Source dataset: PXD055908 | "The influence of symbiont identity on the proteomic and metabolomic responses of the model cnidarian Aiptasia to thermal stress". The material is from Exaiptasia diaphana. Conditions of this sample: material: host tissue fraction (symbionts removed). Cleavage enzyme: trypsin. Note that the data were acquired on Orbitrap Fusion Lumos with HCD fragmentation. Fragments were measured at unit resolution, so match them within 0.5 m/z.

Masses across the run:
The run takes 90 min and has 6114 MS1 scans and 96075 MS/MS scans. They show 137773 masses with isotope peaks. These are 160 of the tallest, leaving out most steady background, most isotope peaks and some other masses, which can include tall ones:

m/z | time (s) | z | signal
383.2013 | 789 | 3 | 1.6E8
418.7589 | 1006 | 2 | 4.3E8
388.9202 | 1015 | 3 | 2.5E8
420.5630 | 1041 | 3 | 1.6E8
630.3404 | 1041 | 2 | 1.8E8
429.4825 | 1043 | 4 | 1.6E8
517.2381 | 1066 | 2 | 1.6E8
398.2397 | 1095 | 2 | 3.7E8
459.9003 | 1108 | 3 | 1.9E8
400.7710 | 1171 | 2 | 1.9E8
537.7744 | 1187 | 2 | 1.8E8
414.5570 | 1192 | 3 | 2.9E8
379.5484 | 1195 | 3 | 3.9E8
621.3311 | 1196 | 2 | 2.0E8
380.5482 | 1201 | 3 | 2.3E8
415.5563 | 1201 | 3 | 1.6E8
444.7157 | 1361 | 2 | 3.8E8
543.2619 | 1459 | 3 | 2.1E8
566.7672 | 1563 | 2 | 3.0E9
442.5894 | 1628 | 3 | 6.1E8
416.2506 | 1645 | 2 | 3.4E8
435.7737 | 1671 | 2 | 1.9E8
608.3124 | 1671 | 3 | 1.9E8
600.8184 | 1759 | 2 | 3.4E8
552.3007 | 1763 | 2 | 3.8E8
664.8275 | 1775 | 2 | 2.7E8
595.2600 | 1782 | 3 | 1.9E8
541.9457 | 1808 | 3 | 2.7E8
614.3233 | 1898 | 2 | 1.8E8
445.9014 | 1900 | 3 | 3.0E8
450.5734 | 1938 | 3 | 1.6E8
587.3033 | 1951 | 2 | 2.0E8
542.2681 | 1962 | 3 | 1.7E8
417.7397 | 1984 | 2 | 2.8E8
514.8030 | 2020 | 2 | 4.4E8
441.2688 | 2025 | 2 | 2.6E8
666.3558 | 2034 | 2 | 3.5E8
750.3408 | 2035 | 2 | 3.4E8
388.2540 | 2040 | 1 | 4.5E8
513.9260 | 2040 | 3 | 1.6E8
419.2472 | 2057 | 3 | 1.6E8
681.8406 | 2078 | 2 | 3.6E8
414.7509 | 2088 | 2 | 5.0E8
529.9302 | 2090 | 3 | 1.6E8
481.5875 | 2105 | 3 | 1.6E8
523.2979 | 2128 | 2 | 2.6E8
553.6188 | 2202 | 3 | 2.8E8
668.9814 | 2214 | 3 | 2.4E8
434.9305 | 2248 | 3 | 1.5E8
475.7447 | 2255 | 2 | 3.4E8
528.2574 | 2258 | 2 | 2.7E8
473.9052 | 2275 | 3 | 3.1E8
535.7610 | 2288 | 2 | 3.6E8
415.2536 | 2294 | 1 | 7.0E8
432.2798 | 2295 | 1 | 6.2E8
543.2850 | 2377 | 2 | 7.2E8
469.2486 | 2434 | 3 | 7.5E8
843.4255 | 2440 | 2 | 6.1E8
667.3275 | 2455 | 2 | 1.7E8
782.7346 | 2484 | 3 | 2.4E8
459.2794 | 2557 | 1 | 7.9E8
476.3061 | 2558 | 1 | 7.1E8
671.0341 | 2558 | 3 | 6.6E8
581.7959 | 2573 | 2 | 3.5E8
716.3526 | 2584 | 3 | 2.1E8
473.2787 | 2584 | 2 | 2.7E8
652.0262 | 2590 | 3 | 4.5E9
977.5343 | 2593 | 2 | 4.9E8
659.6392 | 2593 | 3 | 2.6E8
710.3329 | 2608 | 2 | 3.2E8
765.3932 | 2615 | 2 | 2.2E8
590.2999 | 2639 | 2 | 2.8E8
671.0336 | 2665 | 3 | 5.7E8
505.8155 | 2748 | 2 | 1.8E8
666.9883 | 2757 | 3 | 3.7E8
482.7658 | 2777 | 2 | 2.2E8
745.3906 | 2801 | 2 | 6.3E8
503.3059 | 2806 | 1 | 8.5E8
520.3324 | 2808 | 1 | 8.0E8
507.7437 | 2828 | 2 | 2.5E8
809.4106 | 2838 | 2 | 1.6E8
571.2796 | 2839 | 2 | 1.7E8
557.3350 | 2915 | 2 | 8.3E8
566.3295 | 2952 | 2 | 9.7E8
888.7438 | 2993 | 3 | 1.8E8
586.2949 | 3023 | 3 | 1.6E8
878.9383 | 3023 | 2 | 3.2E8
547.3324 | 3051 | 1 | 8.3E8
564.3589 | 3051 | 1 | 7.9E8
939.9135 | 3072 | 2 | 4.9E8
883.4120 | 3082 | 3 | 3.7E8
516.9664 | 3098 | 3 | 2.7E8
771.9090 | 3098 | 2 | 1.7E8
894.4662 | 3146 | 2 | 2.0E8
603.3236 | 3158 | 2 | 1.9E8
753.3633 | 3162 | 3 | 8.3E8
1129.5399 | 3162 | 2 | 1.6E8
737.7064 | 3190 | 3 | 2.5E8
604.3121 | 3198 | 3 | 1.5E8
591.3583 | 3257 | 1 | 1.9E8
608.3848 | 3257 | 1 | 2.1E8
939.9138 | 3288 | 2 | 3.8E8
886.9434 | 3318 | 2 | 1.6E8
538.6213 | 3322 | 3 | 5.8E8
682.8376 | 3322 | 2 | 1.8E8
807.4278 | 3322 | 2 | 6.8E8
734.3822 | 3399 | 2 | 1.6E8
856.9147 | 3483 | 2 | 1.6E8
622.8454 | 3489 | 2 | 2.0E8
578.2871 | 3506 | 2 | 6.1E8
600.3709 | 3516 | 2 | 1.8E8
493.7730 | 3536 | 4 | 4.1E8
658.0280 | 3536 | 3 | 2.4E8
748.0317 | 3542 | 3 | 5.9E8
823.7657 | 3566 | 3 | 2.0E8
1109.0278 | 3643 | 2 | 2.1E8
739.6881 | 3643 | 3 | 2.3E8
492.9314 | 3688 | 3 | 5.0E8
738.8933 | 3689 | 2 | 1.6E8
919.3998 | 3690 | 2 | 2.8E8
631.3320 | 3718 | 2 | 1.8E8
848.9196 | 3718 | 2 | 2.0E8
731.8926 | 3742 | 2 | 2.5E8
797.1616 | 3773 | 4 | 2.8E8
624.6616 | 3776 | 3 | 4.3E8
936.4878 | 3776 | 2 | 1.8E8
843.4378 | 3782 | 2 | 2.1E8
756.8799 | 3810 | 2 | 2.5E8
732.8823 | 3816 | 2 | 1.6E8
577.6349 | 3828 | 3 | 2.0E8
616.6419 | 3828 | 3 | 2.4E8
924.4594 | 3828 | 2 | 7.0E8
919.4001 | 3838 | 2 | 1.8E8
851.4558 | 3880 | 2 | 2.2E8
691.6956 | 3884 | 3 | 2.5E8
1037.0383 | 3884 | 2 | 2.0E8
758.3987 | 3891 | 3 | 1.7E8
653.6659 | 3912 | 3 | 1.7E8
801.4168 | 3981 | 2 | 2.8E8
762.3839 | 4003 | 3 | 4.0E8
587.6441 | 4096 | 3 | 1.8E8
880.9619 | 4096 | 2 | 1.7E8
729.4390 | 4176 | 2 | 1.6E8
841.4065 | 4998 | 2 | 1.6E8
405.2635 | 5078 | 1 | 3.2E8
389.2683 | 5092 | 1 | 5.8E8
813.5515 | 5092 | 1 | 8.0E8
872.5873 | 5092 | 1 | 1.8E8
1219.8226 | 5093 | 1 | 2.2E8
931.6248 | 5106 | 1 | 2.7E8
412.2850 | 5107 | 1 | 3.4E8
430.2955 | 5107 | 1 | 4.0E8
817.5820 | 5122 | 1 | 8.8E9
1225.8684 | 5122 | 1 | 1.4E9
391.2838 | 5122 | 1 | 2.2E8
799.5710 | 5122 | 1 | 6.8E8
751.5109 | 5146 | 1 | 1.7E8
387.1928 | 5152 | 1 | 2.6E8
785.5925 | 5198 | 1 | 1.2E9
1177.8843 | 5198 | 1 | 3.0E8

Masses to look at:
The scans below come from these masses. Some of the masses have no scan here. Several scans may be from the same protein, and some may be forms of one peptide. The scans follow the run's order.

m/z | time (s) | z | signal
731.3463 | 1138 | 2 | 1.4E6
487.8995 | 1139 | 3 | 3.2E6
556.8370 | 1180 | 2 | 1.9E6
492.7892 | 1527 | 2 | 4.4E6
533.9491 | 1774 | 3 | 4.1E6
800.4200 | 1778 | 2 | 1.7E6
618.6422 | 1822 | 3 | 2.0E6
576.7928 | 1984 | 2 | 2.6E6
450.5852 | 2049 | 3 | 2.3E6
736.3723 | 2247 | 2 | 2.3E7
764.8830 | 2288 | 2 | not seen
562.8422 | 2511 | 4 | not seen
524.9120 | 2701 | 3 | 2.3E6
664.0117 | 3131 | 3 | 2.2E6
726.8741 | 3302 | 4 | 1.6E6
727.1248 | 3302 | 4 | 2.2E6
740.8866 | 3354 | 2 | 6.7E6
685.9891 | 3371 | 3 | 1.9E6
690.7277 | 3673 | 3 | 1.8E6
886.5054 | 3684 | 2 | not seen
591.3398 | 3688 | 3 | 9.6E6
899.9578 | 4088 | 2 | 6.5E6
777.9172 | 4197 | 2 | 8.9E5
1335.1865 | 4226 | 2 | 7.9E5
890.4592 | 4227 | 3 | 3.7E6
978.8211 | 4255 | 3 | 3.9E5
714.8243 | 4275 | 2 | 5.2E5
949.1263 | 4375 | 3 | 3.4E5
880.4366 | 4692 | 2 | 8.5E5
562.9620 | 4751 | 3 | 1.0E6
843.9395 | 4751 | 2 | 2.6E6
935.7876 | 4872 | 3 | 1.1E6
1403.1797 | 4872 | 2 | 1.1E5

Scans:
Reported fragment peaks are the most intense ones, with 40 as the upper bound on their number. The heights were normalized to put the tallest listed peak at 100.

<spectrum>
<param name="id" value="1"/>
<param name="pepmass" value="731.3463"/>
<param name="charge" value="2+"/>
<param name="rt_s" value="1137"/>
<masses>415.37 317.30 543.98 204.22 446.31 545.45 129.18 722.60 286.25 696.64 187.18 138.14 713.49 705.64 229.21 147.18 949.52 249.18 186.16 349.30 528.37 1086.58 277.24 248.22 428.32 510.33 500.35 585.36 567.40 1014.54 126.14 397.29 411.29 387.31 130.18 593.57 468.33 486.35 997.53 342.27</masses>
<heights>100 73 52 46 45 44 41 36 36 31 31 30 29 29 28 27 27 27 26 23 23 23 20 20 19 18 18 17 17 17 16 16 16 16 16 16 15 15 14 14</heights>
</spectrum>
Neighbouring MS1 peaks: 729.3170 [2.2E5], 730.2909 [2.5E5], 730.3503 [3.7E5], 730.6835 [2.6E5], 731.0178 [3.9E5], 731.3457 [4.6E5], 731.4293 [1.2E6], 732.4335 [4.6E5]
Potential peptides: {"EFVHEENEVTTK": "confident"}
Protein: Prolyl endopeptidase (A0A913WX46)
What each peak is: y9(2+) at 543.98 | y1-18 at 129.18 | precursor-18(2+) at 722.60 | y1 at 147.18 | y8 at 949.52 | a2 at 249.18 | y3 at 349.30 | y9 at 1086.58 | b2 at 277.24 | y2 at 248.22 | b8 at 1014.54 | y10(2+) at 593.57 | b8-17 at 997.53

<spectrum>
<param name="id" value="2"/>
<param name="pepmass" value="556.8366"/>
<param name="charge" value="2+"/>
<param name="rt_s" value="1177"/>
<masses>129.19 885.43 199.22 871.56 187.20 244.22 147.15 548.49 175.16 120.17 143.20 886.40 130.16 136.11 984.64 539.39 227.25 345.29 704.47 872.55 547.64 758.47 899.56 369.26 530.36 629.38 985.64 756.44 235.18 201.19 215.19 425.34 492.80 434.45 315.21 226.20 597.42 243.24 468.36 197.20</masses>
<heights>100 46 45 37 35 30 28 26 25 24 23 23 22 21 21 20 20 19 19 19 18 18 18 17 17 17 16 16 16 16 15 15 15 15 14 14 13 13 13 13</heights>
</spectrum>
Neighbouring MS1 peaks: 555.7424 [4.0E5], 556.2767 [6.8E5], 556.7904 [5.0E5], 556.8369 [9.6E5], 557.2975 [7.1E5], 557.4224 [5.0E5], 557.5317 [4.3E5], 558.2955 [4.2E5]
Potential peptides: {"KLLEVAGASPK": "confident"}
Protein: Alanine--glyoxylate aminotransferase (A0A913XT10)
What each peak is: y1-18 at 129.19 | y9 at 871.56 | y2 at 244.22 | y1 at 147.15 | y10 at 984.64 | y2-17 at 227.25 | y9 M+1 at 872.55 | y8 at 758.47 | y6 at 530.36 | y7 at 629.38 | y10 M+1 at 985.64 | y10(2+) at 492.80 | y7(2+) at 315.21 | y2-18 at 226.20

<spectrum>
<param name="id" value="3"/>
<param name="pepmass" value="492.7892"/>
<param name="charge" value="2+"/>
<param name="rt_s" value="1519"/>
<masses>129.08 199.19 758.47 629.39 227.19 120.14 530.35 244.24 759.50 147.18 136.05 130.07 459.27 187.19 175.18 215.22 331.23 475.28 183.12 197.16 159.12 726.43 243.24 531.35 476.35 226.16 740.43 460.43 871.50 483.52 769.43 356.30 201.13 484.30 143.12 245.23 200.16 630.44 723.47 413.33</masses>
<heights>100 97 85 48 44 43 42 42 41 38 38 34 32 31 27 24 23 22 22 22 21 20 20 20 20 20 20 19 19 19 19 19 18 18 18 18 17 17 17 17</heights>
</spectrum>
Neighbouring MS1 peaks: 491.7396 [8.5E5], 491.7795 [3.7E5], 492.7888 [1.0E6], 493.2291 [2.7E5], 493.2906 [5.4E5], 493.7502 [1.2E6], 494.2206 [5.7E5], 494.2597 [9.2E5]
Against scan 2, this peptide measures about 128.09 Da lighter. Recurring here: that scan's y1, y2, y6, y7, y8 and y9.
Potential peptides: {"LLEVAGASPK": "confident"}
Protein: Alanine--glyoxylate aminotransferase (A0A913XT10)
What each peak is: y1-18 at 129.08 | a2 at 199.19 | y8 at 758.47 | y7 at 629.39 | b2 at 227.19 | y6 at 530.35 | y2 at 244.24 | y8 M+1 at 759.50 | y1 at 147.18 | y5 at 459.27 | y3 at 331.23 | y6 M+1 at 531.35 | y2-18 at 226.16 | y8-18 at 740.43 | y9 at 871.50 | b3 at 356.30 | y7 M+1 at 630.44 | b8-18 at 723.47

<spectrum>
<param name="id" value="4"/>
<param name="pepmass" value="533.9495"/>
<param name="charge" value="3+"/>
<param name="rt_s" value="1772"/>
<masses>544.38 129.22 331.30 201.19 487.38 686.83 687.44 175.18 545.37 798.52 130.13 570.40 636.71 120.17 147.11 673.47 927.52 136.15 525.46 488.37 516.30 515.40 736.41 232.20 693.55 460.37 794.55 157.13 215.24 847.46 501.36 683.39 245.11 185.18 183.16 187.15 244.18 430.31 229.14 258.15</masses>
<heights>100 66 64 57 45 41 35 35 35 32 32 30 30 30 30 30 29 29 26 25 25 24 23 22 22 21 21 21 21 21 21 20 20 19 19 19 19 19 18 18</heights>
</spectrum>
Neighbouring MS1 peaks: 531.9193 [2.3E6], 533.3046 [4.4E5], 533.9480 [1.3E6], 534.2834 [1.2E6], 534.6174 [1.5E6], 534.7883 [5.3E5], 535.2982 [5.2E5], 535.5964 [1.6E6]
Potential peptides: {"KALQELDEEGGVVGR": "confident"}
Protein: Alanine--glyoxylate aminotransferase (A0A913XT10)
What each peak is: y6 at 544.38 | y3 at 331.30 | y5 at 487.38 | y1 at 175.18 | y6 M+1 at 545.37 | b7 at 798.52 | b5 at 570.40 | y7 at 673.47 | b8 at 927.52 | y14(2+) at 736.41 | y2 at 232.20 | y1-18 or b3(2+) at 157.13 | b6 at 683.39 | b2-17 at 183.16 | y5(2+) at 244.18 | y4 at 430.31

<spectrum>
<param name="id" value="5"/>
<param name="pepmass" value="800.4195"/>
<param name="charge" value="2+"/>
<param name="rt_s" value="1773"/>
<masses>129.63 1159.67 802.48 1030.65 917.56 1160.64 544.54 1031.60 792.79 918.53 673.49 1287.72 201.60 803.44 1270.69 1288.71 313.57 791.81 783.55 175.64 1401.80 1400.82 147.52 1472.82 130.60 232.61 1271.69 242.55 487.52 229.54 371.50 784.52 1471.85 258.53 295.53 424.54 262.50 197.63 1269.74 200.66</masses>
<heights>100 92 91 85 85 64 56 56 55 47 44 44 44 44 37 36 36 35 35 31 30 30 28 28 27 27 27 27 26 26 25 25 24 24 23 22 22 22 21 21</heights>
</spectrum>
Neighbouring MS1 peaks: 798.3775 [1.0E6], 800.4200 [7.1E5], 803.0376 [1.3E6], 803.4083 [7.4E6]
Same neutral mass as scan 4, in a different charge state and at about the same time. Shared peaks include that scan's y5, y6 and y7.
Potential peptides: {"KALQELDEEGGVVGR": "confident"}
Protein: Alanine--glyoxylate aminotransferase (A0A913XT10)
What each peak is: y11 at 1159.67 | y8 at 802.48 | y10 at 1030.65 | y9 at 917.56 | y11 M+1 at 1160.64 | y6 at 544.54 | y10 M+1 at 1031.60 | y9 M+1 at 918.53 | y7 at 673.49 | y12 at 1287.72 | y8 M+1 at 803.44 | y12-17 at 1270.69 | y12 M+1 at 1288.71 | precursor-18(2+) at 791.81 | y13 M+1 at 1401.80 | y13 at 1400.82 | y14 M+1 at 1472.82 | y12-17 M+1 at 1271.69 | y5 at 487.52 | y14 at 1471.85 | b12 at 1269.74

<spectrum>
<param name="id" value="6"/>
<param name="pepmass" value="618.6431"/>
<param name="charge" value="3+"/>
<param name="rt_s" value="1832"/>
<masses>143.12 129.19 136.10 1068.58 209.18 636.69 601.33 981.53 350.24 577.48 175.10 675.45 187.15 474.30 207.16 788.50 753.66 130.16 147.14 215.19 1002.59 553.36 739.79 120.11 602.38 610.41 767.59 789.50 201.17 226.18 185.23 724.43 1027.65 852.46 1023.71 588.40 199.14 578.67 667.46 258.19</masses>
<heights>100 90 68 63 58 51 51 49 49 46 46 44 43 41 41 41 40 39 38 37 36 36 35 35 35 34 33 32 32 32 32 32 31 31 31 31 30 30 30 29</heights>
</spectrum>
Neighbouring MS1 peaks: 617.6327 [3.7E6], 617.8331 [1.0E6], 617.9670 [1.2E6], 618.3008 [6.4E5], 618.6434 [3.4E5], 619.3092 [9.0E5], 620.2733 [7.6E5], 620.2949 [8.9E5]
Potential peptides: {"KPFGGNNQYDVFKDPK": "probable"}
Protein: AAA+ ATPase domain-containing protein (A0A913YM63)
What each peak is: y1-18 at 129.19 | Imm-Y at 136.10 | b6 at 601.33 | b3(2+) at 187.15 | y1 at 147.14 | Imm-F at 120.11 | b2 at 226.18

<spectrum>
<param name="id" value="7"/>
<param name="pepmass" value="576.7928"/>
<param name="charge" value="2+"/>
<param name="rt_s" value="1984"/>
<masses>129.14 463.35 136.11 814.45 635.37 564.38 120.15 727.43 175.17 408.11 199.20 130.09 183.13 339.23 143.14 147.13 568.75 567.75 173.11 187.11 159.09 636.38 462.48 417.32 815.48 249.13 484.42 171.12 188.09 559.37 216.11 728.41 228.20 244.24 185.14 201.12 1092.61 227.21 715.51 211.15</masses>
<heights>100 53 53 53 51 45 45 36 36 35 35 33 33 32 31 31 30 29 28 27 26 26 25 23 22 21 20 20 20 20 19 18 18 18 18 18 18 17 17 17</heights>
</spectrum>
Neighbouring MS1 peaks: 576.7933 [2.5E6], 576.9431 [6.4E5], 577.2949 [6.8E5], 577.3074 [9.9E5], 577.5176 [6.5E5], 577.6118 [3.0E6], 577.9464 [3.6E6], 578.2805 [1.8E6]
Potential peptides: {"[-17.0265]-QVQSYFNKR": "confident"}
Protein: Copine-3 (A0A913XKY5)
What each peak is: Imm-Y at 136.11 | y6 at 814.45 | y4 at 564.38 | Imm-F at 120.15 | y5 at 727.43 | y1 at 175.17 | a2 at 183.13 | b3 at 339.23 | precursor-18(2+) at 567.75 | y3 at 417.32 | y6 M+1 at 815.48 | y5 M+1 at 728.41 | b2 at 211.15

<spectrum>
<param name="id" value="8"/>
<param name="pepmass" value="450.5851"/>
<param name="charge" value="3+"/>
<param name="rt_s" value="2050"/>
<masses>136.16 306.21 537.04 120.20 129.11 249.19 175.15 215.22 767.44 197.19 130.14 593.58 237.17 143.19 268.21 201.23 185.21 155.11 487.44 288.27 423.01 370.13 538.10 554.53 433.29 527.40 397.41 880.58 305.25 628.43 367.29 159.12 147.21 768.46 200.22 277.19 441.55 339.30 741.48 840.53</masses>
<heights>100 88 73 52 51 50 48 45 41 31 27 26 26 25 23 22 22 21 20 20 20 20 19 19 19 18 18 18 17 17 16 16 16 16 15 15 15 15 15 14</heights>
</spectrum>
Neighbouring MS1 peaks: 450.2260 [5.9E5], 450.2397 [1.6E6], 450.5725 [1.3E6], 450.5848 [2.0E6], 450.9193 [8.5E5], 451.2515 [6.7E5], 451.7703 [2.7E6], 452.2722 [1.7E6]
Potential peptides: {"EIPGIVLTDHQK": "probable"}
Protein: Nicastrin (A0A913XD23)
What each peak is: y1-18 at 129.11 | a2 at 215.22 | y10(3+) at 370.13 | y10(2+) at 554.53 | y4 at 527.40 | b4 at 397.41 | b6(2+) at 305.25 | y5 at 628.43 | y1 at 147.21 | y6 at 741.48 | y7 at 840.53

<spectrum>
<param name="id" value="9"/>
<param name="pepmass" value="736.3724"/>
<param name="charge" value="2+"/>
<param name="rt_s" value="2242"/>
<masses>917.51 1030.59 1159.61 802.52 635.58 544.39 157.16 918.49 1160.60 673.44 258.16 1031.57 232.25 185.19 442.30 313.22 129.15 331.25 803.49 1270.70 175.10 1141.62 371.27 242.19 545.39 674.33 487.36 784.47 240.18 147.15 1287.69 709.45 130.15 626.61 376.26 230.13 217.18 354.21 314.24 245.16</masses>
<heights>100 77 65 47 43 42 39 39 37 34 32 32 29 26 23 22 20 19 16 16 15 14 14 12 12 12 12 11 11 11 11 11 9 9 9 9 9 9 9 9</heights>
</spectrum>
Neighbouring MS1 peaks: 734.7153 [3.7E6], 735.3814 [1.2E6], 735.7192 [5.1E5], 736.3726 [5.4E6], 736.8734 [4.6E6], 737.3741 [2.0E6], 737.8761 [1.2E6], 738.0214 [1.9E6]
Against scan 5, this peptide measures about 128.09 Da lighter. Recurring here: scan 5's y5, y6, y7, y8, y9, y10, y11 and y12. Shifted by that mass: scan 5's b12 to 1141.62 (b11 here).
Potential peptides: {"ALQELDEEGGVVGR": "confident"}
Protein: Alanine--glyoxylate aminotransferase (A0A913XT10)
What each peak is: y9 at 917.51 | y10 at 1030.59 | y11 at 1159.61 | y8 at 802.52 | y12-18(2+) at 635.58 | y6 at 544.39 | a2 at 157.16 | y9 M+1 at 918.49 | y11 M+1 at 1160.60 | y7 at 673.44 | y10 M+1 at 1031.57 | y2 at 232.25 | b2 at 185.19 | b4 at 442.30 | b3 at 313.22 | y3 at 331.25 | y8 M+1 at 803.49 | y12-17 at 1270.70 | y1 at 175.10 | b11 at 1141.62 | y6 M+1 at 545.39 | y7 M+1 at 674.33 | y5 at 487.36 | y8-18 at 784.47 | y12 at 1287.69

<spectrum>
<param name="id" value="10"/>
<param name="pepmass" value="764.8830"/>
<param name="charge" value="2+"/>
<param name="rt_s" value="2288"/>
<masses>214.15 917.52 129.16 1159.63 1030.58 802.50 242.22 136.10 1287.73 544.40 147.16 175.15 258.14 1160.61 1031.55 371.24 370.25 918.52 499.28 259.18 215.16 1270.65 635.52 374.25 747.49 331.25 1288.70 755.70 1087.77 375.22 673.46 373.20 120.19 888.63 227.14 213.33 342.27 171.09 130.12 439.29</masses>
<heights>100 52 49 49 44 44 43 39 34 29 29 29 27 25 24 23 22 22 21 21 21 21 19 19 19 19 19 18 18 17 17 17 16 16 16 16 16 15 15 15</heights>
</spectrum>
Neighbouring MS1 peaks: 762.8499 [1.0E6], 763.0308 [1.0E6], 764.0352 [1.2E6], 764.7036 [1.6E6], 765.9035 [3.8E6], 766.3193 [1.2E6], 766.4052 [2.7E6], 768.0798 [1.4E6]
Against scan 9, the neutral mass is about 57.02 Da heavier. Recurring here: that scan's y3, y6, y7, y8, y9, y10, y11 and y12. Shifted by that mass: scan 9's b2 to 242.22, b3 to 370.25, b4 to 499.28.
Potential peptides: {"[+57.0215]-ALQELDEEGGVVGR": "probable"}
Protein: Alanine--glyoxylate aminotransferase (A0A913XT10)
What each peak is: a2 or y2-18 at 214.15 | y9 at 917.52 | b1 at 129.16 | y11 at 1159.63 | y10 at 1030.58 | y8 at 802.50 | b2 at 242.22 | y12 at 1287.73 | y6 at 544.40 | y1 at 175.15 | y11 M+1 at 1160.61 | y10 M+1 at 1031.55 | b3 at 370.25 | y9 M+1 at 918.52 | b4 at 499.28 | y12-17 at 1270.65 | y12-18(2+) at 635.52 | y3 at 331.25 | y12 M+1 at 1288.70 | y7 at 673.46 | a3 at 342.27

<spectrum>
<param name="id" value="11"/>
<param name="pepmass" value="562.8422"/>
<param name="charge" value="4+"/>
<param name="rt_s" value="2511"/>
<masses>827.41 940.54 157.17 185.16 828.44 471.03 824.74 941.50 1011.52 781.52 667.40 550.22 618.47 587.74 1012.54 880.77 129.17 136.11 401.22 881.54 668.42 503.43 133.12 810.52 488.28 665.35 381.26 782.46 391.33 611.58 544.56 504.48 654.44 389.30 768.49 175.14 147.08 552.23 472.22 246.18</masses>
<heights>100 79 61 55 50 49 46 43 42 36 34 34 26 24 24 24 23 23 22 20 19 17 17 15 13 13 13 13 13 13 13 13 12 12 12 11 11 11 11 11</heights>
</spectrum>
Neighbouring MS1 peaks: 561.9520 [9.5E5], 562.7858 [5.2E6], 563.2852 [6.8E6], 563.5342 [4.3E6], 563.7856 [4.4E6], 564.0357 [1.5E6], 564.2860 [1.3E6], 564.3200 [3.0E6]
Potential peptides: not identified

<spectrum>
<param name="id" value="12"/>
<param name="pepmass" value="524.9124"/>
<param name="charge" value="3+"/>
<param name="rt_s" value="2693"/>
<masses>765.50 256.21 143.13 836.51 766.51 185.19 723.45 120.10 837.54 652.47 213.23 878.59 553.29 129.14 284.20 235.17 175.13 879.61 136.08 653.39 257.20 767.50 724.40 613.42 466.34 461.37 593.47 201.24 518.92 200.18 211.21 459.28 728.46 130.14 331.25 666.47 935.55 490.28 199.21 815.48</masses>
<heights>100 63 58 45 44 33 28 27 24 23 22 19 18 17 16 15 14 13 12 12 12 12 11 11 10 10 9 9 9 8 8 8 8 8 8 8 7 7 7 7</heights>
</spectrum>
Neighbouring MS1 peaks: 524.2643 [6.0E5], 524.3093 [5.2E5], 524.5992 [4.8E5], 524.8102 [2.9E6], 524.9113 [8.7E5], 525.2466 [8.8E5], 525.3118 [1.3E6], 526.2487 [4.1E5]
Potential peptides: {"HPNFDFSDFYKR": "confident"}
Protein: Alanine--glyoxylate aminotransferase (A0A913XT10)
What each peak is: Imm-F at 120.10 | b2 at 235.17 | y1 at 175.13 | Imm-Y at 136.08 | y4 at 613.42 | y3 at 466.34 | precursor-18(3+) at 518.92 | y5 at 728.46 | b3-18 at 331.25 | y6 at 815.48

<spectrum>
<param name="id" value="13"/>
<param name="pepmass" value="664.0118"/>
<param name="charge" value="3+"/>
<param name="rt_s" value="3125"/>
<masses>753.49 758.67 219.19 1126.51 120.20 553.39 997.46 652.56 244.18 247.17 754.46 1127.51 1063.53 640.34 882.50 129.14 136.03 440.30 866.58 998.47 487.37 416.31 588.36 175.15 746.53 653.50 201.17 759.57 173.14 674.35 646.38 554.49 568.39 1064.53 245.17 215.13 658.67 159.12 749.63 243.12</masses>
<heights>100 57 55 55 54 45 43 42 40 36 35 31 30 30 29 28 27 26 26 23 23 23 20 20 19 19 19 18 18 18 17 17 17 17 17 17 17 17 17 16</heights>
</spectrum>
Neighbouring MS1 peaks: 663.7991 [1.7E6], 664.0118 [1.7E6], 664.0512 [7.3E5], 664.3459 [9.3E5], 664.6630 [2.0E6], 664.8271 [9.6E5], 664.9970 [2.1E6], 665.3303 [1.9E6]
Potential peptides: {"VFLDPNKLSDDGTTALAGR": "confident"}
Protein: Prolyl endopeptidase (A0A913WX46)
What each peak is: y15(2+) at 758.67 | a2 at 219.19 | Imm-F at 120.20 | y5(2+) at 244.18 | b2 at 247.17 | y11 at 1063.53 | y5 at 487.37 | y4 at 416.31 | y6 at 588.36 | y1 at 175.15 | y8 at 746.53 | y11 M+1 at 1064.53 | y2-17 at 215.13 | y15-18(2+) at 749.63

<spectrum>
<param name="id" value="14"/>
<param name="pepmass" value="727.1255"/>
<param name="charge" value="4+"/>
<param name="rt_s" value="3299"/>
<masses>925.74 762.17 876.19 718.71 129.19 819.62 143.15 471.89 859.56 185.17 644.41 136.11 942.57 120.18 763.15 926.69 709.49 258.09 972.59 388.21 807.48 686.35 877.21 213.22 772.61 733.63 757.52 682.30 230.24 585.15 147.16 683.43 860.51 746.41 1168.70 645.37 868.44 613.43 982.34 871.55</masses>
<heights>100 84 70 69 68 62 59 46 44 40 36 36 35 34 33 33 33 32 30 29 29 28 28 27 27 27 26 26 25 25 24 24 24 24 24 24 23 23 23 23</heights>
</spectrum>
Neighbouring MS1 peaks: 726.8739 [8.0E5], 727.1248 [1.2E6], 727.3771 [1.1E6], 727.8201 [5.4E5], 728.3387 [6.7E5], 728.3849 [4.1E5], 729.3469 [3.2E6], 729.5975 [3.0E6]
Potential peptides: {"IC[+57.0215]EIAGINAIVLDGPEDQKADVHAVEK as its M+1 isotope": "confident"}
Protein: Alanine--glyoxylate aminotransferase (A0A913XT10)
What each peak is: y17(2+) at 925.74 | y14(2+) at 762.17 | y16(2+) at 876.19 | y1-18 at 129.19 | y15(2+) at 819.62 | b9(2+) at 471.89 | b6 at 644.41 | b9 at 942.57 | y13(2+) at 733.63 | b7 at 757.52 | y6 at 682.30 | y1 at 147.16 | y8 at 868.44 | y18(2+) at 982.34 | b8 at 871.55

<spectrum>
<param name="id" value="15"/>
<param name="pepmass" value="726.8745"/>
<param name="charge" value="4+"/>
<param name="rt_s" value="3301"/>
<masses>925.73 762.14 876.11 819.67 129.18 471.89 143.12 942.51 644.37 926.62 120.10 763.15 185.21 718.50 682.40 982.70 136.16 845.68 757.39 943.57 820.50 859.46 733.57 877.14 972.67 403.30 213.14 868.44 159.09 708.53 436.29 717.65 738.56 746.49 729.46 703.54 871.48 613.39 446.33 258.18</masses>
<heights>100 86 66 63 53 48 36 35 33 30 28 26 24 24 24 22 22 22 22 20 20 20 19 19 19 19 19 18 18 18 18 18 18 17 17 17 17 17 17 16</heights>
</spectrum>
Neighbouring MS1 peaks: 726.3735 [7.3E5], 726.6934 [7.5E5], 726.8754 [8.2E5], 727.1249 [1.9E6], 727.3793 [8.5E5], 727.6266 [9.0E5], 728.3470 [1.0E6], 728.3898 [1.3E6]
Potential peptides: {"IC[+57.0215]EIAGINAIVLDGPEDQKADVHAVEK": "confident"}
Protein: Alanine--glyoxylate aminotransferase (A0A913XT10)
What each peak is: y17(2+) at 925.73 | y14(2+) at 762.14 | y16(2+) at 876.11 | y15(2+) at 819.67 | y1-18 at 129.18 | b9(2+) at 471.89 | b9 at 942.51 | b6 at 644.37 | y6 at 682.40 | b7 at 757.39 | b9 M+1 at 943.57 | y13(2+) at 733.57 | b3 at 403.30 | y8 at 868.44 | a7 at 729.46 | b8 at 871.48 | y4 at 446.33 | y2-18 at 258.18

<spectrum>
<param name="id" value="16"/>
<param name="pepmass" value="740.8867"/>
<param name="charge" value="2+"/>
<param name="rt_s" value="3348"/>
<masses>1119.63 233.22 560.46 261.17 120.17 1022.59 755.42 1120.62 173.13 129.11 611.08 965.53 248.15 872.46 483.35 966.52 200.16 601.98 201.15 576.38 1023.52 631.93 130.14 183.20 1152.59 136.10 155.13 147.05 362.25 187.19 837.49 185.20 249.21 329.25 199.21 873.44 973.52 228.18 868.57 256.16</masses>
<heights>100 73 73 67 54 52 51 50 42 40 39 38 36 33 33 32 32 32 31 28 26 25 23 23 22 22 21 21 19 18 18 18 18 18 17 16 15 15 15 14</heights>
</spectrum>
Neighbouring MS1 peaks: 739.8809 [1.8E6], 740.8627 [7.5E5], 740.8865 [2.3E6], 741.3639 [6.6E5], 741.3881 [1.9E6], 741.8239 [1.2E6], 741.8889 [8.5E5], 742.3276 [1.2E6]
Potential peptides: {"LFTPGPLGTSFDTK": "confident"}
Protein: Alanine--glyoxylate aminotransferase (A0A913XT10)
What each peak is: y11 at 1119.63 | a2 at 233.22 | y11(2+) at 560.46 | b2 at 261.17 | Imm-F at 120.17 | y10 at 1022.59 | y7 at 755.42 | y11 M+1 at 1120.62 | y1-18 at 129.11 | y12(2+) at 611.08 | y9 at 965.53 | y2 at 248.15 | y9(2+) at 483.35 | y10 M+1 at 1023.52 | y1 at 147.05 | b3 at 362.25 | y8 at 868.57

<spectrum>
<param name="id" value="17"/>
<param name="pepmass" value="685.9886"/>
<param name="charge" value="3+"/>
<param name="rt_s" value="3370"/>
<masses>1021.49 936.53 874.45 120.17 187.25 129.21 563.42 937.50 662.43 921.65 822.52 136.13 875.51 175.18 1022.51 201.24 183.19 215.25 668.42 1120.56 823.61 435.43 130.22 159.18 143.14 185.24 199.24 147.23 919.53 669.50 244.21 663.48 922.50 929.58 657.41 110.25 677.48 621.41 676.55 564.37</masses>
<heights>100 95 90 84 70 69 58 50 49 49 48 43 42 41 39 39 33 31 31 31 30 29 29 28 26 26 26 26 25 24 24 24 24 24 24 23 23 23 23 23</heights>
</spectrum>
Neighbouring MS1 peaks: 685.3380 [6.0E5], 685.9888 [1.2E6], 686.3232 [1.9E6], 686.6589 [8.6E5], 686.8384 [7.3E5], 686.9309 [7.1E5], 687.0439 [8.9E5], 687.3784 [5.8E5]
Potential peptides: {"DVGSRDEDFVNC[+57.0215]VQFIR": "confident"}
Protein: Alanine--glyoxylate aminotransferase (A0A913XT10)
What each peak is: b9 at 1021.49 | y7 at 936.53 | b8 at 874.45 | Imm-F at 120.17 | a2 at 187.25 | y4 at 563.42 | y7 M+1 at 937.50 | y5 at 662.43 | y15(2+) at 921.65 | y6 at 822.52 | b8 M+1 at 875.51 | y1 at 175.18 | b9 M+1 at 1022.51 | b2 at 215.25 | b10 at 1120.56 | y6 M+1 at 823.61 | y3 at 435.43 | y7-17 at 919.53 | a3 at 244.21 | y5 M+1 at 663.48 | y4 M+1 at 564.37

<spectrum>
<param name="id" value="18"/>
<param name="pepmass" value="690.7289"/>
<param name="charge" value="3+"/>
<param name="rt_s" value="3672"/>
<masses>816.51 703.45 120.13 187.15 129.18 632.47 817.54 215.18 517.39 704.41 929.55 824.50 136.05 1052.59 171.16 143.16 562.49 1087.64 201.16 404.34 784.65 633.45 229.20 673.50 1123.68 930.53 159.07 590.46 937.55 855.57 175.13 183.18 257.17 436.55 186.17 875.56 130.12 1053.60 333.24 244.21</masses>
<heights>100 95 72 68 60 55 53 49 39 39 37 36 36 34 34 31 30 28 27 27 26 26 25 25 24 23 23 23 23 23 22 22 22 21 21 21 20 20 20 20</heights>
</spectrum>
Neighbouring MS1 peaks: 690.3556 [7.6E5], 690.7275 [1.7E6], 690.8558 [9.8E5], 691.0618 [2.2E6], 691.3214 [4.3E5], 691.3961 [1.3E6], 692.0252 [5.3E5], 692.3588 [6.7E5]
Potential peptides: {"VAFGKPLAAQGTILADIAASR": "confident"}
Protein: Acyl-CoA dehydrogenase family member 11 (A0A913WWG6)
What each peak is: y8 at 816.51 | y7 at 703.45 | Imm-F at 120.13 | y6 at 632.47 | y8 M+1 at 817.54 | y5 at 517.39 | y7 M+1 at 704.41 | y9 at 929.55 | b2 at 171.16 | a2 at 143.16 | b12-18(2+) at 562.49 | y11 at 1087.64 | y4 at 404.34 | y16(2+) or b8 at 784.65 | y6 M+1 at 633.45 | b12-18 at 1123.68 | y9 M+1 at 930.53 | b9 at 855.57 | y1 at 175.13 | y3 at 333.24 | y2-18 at 244.21

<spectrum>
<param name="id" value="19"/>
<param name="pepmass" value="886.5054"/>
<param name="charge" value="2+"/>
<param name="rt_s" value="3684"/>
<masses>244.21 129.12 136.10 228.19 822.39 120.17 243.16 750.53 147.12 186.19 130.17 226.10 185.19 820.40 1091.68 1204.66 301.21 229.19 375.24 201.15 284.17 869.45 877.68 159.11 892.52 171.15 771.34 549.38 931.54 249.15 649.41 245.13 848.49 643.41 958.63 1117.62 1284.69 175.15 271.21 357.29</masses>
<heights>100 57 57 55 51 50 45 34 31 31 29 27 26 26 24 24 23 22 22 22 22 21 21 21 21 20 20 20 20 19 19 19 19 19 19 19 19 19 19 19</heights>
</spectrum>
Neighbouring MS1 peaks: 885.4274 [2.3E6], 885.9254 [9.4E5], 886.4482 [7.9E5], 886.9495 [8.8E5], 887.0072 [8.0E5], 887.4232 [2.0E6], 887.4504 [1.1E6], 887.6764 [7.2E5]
Potential peptides: {"GQSPVVLAQHVLAEVPK": "probable"}
Protein: Copine-3 (A0A913XKY5)
What each peak is: y2 at 244.21 | y1-18 at 129.12 | y14(2+) at 750.53 | y1 at 147.12 | b2 at 186.19 | y2-18 at 226.10 | y10 at 1091.68 | y11 at 1204.66 | precursor-18(2+) at 877.68 | y8 at 892.52 | y12-18(2+) at 643.41

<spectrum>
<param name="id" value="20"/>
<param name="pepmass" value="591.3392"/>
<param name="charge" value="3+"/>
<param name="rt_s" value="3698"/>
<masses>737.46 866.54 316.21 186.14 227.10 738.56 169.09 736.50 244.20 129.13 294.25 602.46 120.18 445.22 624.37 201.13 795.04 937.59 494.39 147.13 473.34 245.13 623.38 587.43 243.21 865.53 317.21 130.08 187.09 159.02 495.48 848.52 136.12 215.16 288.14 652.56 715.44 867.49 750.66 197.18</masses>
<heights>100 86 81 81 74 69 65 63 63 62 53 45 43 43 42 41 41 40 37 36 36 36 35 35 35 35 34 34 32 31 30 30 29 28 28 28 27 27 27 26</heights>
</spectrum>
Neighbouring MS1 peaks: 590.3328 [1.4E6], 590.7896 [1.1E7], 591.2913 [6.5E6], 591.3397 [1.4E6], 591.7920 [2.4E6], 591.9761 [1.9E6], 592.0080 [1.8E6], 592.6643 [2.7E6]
The same neutral mass as scan 19, at another charge and at about the same time. Recurring here: that scan's b2, y1, y2 and y14(2+).
Potential peptides: {"GQSPVVLAQHVLAEVPK": "probable"}
Protein: Copine-3 (A0A913XKY5)
What each peak is: b2 at 186.14 | y2 at 244.20 | y1-18 at 129.13 | y1 at 147.13 | y12(2+) at 652.56 | b14(2+) at 715.44 | y14(2+) at 750.66

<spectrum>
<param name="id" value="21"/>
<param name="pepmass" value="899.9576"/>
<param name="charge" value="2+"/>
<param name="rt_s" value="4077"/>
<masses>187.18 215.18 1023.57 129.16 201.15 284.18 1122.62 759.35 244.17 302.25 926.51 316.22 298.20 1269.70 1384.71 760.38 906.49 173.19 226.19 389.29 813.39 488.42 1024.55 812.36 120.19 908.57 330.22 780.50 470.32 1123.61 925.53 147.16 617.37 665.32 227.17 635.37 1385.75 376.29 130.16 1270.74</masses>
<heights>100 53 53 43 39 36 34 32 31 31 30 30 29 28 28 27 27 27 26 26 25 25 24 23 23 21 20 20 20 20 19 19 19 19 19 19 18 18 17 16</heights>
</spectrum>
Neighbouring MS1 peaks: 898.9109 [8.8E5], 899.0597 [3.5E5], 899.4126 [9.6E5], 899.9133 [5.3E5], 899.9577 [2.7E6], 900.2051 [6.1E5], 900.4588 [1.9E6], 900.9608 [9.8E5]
Potential peptides: {"TLSLDFVDQYEVLEK": "confident"}
Protein: Alanine--glyoxylate aminotransferase (A0A913XT10)
What each peak is: a2 at 187.18 | b2 at 215.18 | y8 at 1023.57 | y1-18 at 129.16 | b3-18 at 284.18 | y9 at 1122.62 | b3 at 302.25 | y10 at 1269.70 | y11 at 1384.71 | y3 at 389.29 | y4 at 488.42 | y8 M+1 at 1024.55 | Imm-F at 120.19 | y7 at 908.57 | y6 at 780.50 | y4-18 at 470.32 | y9 M+1 at 1123.61 | y1 at 147.16 | y5 at 617.37 | y10(2+) at 635.37 | y11 M+1 at 1385.75 | y10 M+1 at 1270.74

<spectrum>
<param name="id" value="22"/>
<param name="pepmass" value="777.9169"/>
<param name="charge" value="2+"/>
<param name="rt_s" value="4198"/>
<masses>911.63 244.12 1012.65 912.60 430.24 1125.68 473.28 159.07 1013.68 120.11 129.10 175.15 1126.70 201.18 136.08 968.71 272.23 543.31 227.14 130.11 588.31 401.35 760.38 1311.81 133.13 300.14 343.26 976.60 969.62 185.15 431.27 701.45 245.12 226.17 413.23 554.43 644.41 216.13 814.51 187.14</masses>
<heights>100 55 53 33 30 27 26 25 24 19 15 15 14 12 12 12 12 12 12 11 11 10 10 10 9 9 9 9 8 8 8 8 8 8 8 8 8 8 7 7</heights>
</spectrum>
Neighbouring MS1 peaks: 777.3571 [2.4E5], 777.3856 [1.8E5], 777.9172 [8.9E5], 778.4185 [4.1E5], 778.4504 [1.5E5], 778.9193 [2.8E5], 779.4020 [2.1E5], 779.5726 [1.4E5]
Potential peptides: {"DQWLTPLLDGQIR": "confident"}
Protein: Acyl-CoA dehydrogenase family member 11 (A0A913WWG6)
What each peak is: y8 at 911.63 | b2 at 244.12 | y9 at 1012.65 | y8 M+1 at 912.60 | b3 at 430.24 | y10 at 1125.68 | y4 at 473.28 | Imm-W at 159.07 | y9 M+1 at 1013.68 | y1 at 175.15 | y10 M+1 at 1126.70 | b4 at 543.31 | b2-17 at 227.14 | y5 at 588.31 | y11 at 1311.81 | b3 M+1 at 431.27 | y6 at 701.45 | b2-18 at 226.17 | b3-17 at 413.23 | y10-18(2+) at 554.43 | b5 at 644.41 | a2 at 216.13 | y7 at 814.51

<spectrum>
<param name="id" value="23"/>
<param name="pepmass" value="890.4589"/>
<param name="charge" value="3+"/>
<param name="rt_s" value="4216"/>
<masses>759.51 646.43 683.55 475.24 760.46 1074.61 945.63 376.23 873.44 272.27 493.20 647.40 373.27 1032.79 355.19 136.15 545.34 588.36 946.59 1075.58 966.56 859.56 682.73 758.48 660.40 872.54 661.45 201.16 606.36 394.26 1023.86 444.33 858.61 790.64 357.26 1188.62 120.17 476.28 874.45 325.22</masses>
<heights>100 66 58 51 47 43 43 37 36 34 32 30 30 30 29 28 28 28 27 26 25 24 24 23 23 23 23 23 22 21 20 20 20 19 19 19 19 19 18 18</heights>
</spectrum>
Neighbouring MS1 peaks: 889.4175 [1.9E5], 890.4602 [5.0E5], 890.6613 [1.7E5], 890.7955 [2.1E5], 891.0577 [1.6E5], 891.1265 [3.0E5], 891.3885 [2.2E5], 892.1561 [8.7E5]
Potential peptides: {"EYTVIPVQGSGTYSIESVLTTATPR": "confident"}
Protein: Alanine--glyoxylate aminotransferase (A0A913XT10)
What each peak is: y7 at 759.51 | y6 at 646.43 | b4-18 at 475.24 | y7 M+1 at 760.46 | y10 or b10 at 1074.61 | y9 at 945.63 | b3-18 at 376.23 | y2 at 272.27 | b4 at 493.20 | y6 M+1 at 647.40 | y3 at 373.27 | y20(2+) at 1032.79 | y3-18 at 355.19 | Imm-Y at 136.15 | y5 at 545.34 | b5-18 at 588.36 | y9 M+1 at 946.59 | b5 at 606.36 | b3 at 394.26 | y4 at 444.33 | y8 at 858.61 | b4-18 M+1 at 476.28

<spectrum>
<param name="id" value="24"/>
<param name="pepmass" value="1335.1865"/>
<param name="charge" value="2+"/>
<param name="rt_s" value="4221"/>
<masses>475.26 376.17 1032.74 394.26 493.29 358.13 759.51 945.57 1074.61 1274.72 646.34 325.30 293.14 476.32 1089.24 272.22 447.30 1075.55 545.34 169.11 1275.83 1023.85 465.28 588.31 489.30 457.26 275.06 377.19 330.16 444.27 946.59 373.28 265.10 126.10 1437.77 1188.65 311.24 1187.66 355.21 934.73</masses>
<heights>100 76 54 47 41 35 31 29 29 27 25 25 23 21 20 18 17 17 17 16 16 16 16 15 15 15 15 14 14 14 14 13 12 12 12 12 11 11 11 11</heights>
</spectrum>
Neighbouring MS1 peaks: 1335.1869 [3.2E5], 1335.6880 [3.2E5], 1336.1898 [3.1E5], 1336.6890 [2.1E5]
Same neutral mass as scan 23, in a different charge state and at about the same time. Shared peaks include scan 23's y2, y3, y4, y5, y6, y7, y9 and y20(2+).
Potential peptides: {"EYTVIPVQGSGTYSIESVLTTATPR": "confident"}
Protein: Alanine--glyoxylate aminotransferase (A0A913XT10)
What each peak is: b4-18 at 475.26 | b3-18 at 376.17 | y20(2+) at 1032.74 | b3 at 394.26 | b4 at 493.29 | y7 at 759.51 | y9 at 945.57 | b10 or y10 at 1074.61 | y12 at 1274.72 | y6 at 646.34 | b2 at 293.14 | b4-18 M+1 at 476.32 | y21(2+) at 1089.24 | y2 at 272.22 | y5 at 545.34 | y12 M+1 at 1275.83 | a4 at 465.28 | b5-18 at 588.31 | b2-18 at 275.06 | b3-18 M+1 at 377.19 | y4 at 444.27 | y9 M+1 at 946.59 | y3 at 373.28 | a2 at 265.10 | y13 at 1437.77 | y11 at 1187.66 | y3-18 at 355.21 | y18(2+) at 934.73

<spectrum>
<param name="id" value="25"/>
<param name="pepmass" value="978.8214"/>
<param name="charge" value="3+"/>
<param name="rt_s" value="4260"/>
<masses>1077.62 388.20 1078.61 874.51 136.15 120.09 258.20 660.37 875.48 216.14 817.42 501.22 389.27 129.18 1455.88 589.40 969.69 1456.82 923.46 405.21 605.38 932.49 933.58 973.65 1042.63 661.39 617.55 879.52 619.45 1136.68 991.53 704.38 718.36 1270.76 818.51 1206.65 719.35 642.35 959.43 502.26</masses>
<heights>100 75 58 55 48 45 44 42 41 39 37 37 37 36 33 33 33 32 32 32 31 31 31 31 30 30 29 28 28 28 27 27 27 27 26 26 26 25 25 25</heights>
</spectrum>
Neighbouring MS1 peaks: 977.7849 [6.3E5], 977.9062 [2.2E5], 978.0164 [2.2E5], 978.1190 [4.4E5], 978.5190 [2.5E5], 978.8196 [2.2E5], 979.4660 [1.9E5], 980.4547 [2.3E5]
Potential peptides: {"KEYTLPSLPYSYDGLEPYIDEATLR as its M+1 isotope": "probable"}
Protein: Superoxide dismutase (A0A913WZA6)
What each peak is: y9 at 1077.62 | y9 M+1 at 1078.61 | Imm-Y at 136.15 | b2 at 258.20 | y11(2+) at 660.37 | y7 at 817.42 | y3 at 389.27 | y5 at 589.40 | b8 at 932.49 | y6 at 704.38 | y10 at 1206.65

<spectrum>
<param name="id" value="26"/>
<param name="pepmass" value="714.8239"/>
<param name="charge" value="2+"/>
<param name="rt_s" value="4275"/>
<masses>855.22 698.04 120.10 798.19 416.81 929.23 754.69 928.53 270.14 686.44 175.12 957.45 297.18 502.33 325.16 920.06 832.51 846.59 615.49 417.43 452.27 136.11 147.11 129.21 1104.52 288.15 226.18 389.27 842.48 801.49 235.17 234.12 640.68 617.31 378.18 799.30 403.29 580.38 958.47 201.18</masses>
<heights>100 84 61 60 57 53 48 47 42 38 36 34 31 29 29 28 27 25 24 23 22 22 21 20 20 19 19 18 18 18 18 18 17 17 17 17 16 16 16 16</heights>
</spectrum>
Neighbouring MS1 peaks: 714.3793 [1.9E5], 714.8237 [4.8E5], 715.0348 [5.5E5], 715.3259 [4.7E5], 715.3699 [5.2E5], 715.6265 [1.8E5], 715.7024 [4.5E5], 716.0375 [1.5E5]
Potential peptides: {"[-17.0265]-QNVFDDFQFASK": "confident"}
Protein: Prolyl endopeptidase (A0A913WX46)
What each peak is: Imm-F at 120.10 | y8 at 957.45 | a3 at 297.18 | b3 at 325.16 | y4 at 452.27 | y1 at 147.11 | y1-18 at 129.21 | y9 at 1104.52 | y3-17 at 288.15 | b2 at 226.18 | y7 at 842.48 | y2 at 234.12 | y5 at 580.38 | y8 M+1 at 958.47

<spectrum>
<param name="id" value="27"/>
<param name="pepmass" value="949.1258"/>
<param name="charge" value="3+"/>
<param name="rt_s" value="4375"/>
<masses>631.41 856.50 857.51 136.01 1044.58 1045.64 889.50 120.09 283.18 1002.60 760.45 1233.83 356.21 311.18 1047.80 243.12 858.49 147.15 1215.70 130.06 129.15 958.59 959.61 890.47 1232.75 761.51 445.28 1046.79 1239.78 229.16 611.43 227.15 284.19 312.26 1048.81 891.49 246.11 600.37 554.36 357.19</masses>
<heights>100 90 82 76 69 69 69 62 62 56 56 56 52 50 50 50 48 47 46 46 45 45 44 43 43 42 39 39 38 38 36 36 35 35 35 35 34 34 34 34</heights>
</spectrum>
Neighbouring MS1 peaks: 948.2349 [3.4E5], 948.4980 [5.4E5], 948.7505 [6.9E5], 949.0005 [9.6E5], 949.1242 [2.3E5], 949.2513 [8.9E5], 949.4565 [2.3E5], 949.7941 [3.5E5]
Potential peptides: {"FYTPLLLYEEAGSETELEEGEAQVK": "probable"}
Protein: WASH complex subunit 4 (A0A913XAY9)
What each peak is: y6 at 631.41 | Imm-Y at 136.01 | y8 at 889.50 | Imm-F at 120.09 | a2 at 283.18 | y9 at 1002.60 | y7 at 760.45 | b2 at 311.18 | y1 at 147.15 | y1-18 at 129.15 | y8 M+1 at 890.47 | y11 at 1232.75 | y4 at 445.28 | y2 at 246.11

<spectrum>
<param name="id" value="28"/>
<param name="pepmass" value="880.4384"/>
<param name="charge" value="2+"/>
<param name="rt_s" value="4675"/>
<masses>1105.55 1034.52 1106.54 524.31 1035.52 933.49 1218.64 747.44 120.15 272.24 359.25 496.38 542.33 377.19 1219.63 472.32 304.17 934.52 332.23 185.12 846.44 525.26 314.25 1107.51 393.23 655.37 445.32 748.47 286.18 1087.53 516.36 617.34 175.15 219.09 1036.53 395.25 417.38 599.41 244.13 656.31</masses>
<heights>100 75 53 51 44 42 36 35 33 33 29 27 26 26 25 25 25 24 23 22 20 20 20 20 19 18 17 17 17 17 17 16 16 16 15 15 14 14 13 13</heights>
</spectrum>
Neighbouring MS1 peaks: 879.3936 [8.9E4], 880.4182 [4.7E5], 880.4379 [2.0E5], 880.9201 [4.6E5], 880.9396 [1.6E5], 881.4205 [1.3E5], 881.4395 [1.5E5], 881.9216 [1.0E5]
Potential peptides: {"[-17.0265]-QVPSFLATSVC[+57.0215]DLSPR": "confident"}
Protein: Acyl-CoA dehydrogenase family member 11 (A0A913WWG6)
What each peak is: y10 at 1105.55 | y9 at 1034.52 | y10 M+1 at 1106.54 | b5-18 at 524.31 | y9 M+1 at 1035.52 | y8 at 933.49 | y11 at 1218.64 | y6 at 747.44 | Imm-F at 120.15 | y2 at 272.24 | y3 at 359.25 | b5 at 542.33 | b4-18 at 377.19 | y11 M+1 at 1219.63 | y4 at 472.32 | y8 M+1 at 934.52 | y7 at 846.44 | b6 at 655.37 | y6 M+1 at 748.47 | y10-18 at 1087.53 | y1 at 175.15 | b4 at 395.25

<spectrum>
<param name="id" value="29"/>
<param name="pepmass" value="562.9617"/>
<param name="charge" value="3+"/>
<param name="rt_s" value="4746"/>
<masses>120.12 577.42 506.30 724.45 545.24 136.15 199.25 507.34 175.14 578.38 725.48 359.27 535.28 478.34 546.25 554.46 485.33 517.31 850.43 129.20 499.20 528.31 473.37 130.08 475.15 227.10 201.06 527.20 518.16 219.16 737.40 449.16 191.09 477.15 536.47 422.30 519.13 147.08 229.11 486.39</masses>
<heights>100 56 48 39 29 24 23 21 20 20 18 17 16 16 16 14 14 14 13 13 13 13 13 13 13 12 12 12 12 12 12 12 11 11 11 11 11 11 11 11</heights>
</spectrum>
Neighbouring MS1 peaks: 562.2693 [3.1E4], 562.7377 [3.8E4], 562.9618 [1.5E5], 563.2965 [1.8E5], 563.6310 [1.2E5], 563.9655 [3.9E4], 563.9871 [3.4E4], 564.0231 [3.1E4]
Potential peptides: {"LIEEYSDIFAFIAR": "confident"}
Protein: Prolyl endopeptidase (A0A913WX46)
What each peak is: Imm-F at 120.12 | y5 at 577.42 | y4 at 506.30 | y6 at 724.45 | Imm-Y at 136.15 | a2 at 199.25 | y4 M+1 at 507.34 | y1 at 175.14 | y5 M+1 at 578.38 | y6 M+1 at 725.48 | y3 at 359.27 | b4 at 485.33 | b7 at 850.43 | b8-18(2+) at 473.37 | b2 at 227.10

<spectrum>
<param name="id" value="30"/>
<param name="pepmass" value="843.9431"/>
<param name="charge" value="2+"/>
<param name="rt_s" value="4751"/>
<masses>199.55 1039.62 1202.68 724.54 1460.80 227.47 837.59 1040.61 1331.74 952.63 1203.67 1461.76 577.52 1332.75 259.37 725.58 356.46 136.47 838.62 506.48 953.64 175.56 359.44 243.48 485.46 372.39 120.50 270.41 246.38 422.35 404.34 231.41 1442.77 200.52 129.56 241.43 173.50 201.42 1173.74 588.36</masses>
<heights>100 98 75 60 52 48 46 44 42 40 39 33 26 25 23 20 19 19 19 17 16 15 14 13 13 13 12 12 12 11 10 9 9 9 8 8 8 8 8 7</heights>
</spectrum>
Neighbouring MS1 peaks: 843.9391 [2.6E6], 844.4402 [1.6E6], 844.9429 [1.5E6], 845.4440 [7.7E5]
The same neutral mass as scan 29, in a different charge state and at about the same time. The peaks in common include that scan's b2, b4, y3, y4, y5 and y6.
Potential peptides: {"LIEEYSDIFAFIAR": "confident"}
Protein: Prolyl endopeptidase (A0A913WX46)
What each peak is: a2 at 199.55 | y9 at 1039.62 | y10 at 1202.68 | y6 at 724.54 | y12 at 1460.80 | b2 at 227.47 | y7 at 837.59 | y9 M+1 at 1040.61 | y11 at 1331.74 | y8 at 952.63 | y10 M+1 at 1203.67 | y12 M+1 at 1461.76 | y5 at 577.52 | y11 M+1 at 1332.75 | y6 M+1 at 725.58 | b3 at 356.46 | Imm-Y at 136.47 | y7 M+1 at 838.62 | y4 at 506.48 | y8 M+1 at 953.64 | y3 at 359.44 | b4 at 485.46 | Imm-F at 120.50 | y2 at 246.38 | y12-18 at 1442.77

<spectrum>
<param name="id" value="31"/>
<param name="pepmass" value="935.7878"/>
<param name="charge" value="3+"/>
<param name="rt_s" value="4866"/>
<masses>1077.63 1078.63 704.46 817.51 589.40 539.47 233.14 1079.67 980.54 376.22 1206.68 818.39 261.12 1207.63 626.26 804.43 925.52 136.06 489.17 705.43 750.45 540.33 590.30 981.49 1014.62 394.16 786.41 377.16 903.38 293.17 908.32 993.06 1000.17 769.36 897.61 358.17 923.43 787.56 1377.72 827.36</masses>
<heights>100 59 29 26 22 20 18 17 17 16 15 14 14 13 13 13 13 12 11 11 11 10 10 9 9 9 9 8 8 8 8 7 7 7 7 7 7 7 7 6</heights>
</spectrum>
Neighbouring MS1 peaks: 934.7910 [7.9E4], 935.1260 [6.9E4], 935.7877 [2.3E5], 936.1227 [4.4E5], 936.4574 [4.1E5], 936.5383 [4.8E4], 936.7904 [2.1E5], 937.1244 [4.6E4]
Potential peptides: {"EYTLPSLPYSYDGLEPYIDEATLR": "probable"}
Protein: Superoxide dismutase (A0A913WZA6)
What each peak is: y9 at 1077.63 | y9 M+1 at 1078.63 | y6 at 704.46 | y7 at 817.51 | y5 at 589.40 | y9(2+) at 539.47 | y8 at 980.54 | b3-18 at 376.22 | y10 at 1206.68 | y7 M+1 at 818.39 | y10 M+1 at 1207.63 | b7 at 804.43 | Imm-Y at 136.06 | y6 M+1 at 705.43 | y5 M+1 at 590.30 | y8 M+1 at 981.49 | b3 at 394.16 | b7-18 at 786.41 | b2 at 293.17

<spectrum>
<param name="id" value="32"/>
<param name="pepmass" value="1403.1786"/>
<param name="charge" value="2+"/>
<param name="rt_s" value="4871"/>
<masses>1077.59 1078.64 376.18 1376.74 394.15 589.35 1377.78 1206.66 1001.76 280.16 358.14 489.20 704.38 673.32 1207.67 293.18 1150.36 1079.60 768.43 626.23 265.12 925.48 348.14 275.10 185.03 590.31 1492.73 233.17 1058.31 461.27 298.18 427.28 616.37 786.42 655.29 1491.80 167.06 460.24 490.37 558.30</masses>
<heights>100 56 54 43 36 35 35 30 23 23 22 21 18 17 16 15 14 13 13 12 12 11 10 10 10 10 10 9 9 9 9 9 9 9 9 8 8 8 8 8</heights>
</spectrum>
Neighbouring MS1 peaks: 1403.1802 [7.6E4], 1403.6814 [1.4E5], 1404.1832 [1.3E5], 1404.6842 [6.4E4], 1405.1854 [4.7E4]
The same neutral mass as scan 31, at another charge and at about the same time. The peaks in common include scan 31's b2, b3, y5, y6, y9 and y10.
Potential peptides: {"EYTLPSLPYSYDGLEPYIDEATLR": "confident"}
Protein: Superoxide dismutase (A0A913WZA6)
What each peak is: y9 at 1077.59 | y9 M+1 at 1078.64 | b3-18 at 376.18 | y12 at 1376.74 | b3 at 394.15 | y5 at 589.35 | y12 M+1 at 1377.78 | y10 at 1206.66 | y17(2+) at 1001.76 | b4-18 at 489.20 | y6 at 704.38 | b6-18 at 673.32 | y10 M+1 at 1207.67 | b2 at 293.18 | y20(2+) at 1150.36 | a2 at 265.12 | b2-18 at 275.10 | y5 M+1 at 590.31 | y13 M+1 at 1492.73 | y18(2+) at 1058.31 | b7-18 at 786.42 | y13 at 1491.80 | y4 at 460.24 | b4-18 M+1 at 490.37

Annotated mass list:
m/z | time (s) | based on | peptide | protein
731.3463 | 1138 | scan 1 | EFVHEENEVTTK | Prolyl endopeptidase (A0A913WX46)
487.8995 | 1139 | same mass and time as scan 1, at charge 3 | EFVHEENEVTTK | Prolyl endopeptidase (A0A913WX46)
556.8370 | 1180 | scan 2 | KLLEVAGASPK | Alanine--glyoxylate aminotransferase (A0A913XT10)
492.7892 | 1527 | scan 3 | LLEVAGASPK | Alanine--glyoxylate aminotransferase (A0A913XT10)
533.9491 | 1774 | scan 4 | KALQELDEEGGVVGR | Alanine--glyoxylate aminotransferase (A0A913XT10)
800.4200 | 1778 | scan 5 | KALQELDEEGGVVGR | Alanine--glyoxylate aminotransferase (A0A913XT10)
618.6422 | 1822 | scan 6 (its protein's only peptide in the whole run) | KPFGGNNQYDVFKDPK | AAA+ ATPase domain-containing protein (A0A913YM63) (rests on one peptide)
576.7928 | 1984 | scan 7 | [-17.0265]-QVQSYFNKR | Copine-3 (A0A913XKY5)
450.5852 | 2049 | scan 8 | EIPGIVLTDHQK | Nicastrin (A0A913XD23)
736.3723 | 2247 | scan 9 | ALQELDEEGGVVGR | Alanine--glyoxylate aminotransferase (A0A913XT10)
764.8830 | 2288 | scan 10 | [+57.0215]-ALQELDEEGGVVGR | Alanine--glyoxylate aminotransferase (A0A913XT10)
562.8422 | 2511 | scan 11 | unknown | -
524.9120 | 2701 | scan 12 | HPNFDFSDFYKR | Alanine--glyoxylate aminotransferase (A0A913XT10)
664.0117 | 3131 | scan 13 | VFLDPNKLSDDGTTALAGR | Prolyl endopeptidase (A0A913WX46)
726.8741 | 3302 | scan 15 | IC[+57.0215]EIAGINAIVLDGPEDQKADVHAVEK | Alanine--glyoxylate aminotransferase (A0A913XT10)
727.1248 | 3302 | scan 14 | IC[+57.0215]EIAGINAIVLDGPEDQKADVHAVEK as its M+1 isotope | Alanine--glyoxylate aminotransferase (A0A913XT10)
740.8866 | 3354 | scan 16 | LFTPGPLGTSFDTK | Alanine--glyoxylate aminotransferase (A0A913XT10)
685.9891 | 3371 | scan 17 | DVGSRDEDFVNC[+57.0215]VQFIR | Alanine--glyoxylate aminotransferase (A0A913XT10)
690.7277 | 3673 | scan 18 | VAFGKPLAAQGTILADIAASR | Acyl-CoA dehydrogenase family member 11 (A0A913WWG6)
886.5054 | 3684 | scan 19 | GQSPVVLAQHVLAEVPK | Copine-3 (A0A913XKY5)
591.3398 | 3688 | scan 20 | GQSPVVLAQHVLAEVPK | Copine-3 (A0A913XKY5)
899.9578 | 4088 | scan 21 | TLSLDFVDQYEVLEK | Alanine--glyoxylate aminotransferase (A0A913XT10)
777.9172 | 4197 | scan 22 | DQWLTPLLDGQIR | Acyl-CoA dehydrogenase family member 11 (A0A913WWG6)
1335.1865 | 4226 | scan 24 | EYTVIPVQGSGTYSIESVLTTATPR | Alanine--glyoxylate aminotransferase (A0A913XT10)
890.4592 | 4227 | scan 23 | EYTVIPVQGSGTYSIESVLTTATPR | Alanine--glyoxylate aminotransferase (A0A913XT10)
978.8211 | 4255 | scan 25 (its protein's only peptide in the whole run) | KEYTLPSLPYSYDGLEPYIDEATLR as its M+1 isotope | Superoxide dismutase (A0A913WZA6) (rests on one peptide)
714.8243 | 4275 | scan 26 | [-17.0265]-QNVFDDFQFASK | Prolyl endopeptidase (A0A913WX46)
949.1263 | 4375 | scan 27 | FYTPLLLYEEAGSETELEEGEAQVK | WASH complex subunit 4 (A0A913XAY9)
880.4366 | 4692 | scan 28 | [-17.0265]-QVPSFLATSVC[+57.0215]DLSPR | Acyl-CoA dehydrogenase family member 11 (A0A913WWG6)
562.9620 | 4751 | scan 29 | LIEEYSDIFAFIAR | Prolyl endopeptidase (A0A913WX46)
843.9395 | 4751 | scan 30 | LIEEYSDIFAFIAR | Prolyl endopeptidase (A0A913WX46)
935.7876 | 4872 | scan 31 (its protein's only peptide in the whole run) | EYTLPSLPYSYDGLEPYIDEATLR | Superoxide dismutase (A0A913WZA6) (rests on one peptide)
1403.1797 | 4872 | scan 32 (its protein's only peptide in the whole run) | EYTLPSLPYSYDGLEPYIDEATLR | Superoxide dismutase (A0A913WZA6) (rests on one peptide)

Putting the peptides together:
- Scans 1, 13, 26, 29 and 30: 4 peptides of Prolyl endopeptidase (A0A913WX46). These scans cover residues 694-705, 765-783, 1176-1187 and 1340-1353 of its 1361 residues.
- Scans 2, 3, 4, 5, 9, 10, 12, 14, 15, 16, 17, 21, 23 and 24: 10 peptides of Alanine--glyoxylate aminotransferase (A0A913XT10). These scans cover residues 49-62, 68-84, 86-121, 142-168, 266-280, 298-312 and 353-364 of its 419 residues.
- Scans 7, 19 and 20: 2 peptides of Copine-3 (A0A913XKY5). These scans cover residues 491-516 of its 534 residues.
- Scans 18, 22 and 28: 3 peptides of Acyl-CoA dehydrogenase family member 11 (A0A913WWG6). These scans cover residues 291-306, 421-433 and 588-608 of its 701 residues.
- Scans 25, 31 and 32: 2 peptides of Superoxide dismutase (A0A913WZA6). These scans cover residues 32-56 of its 252 residues.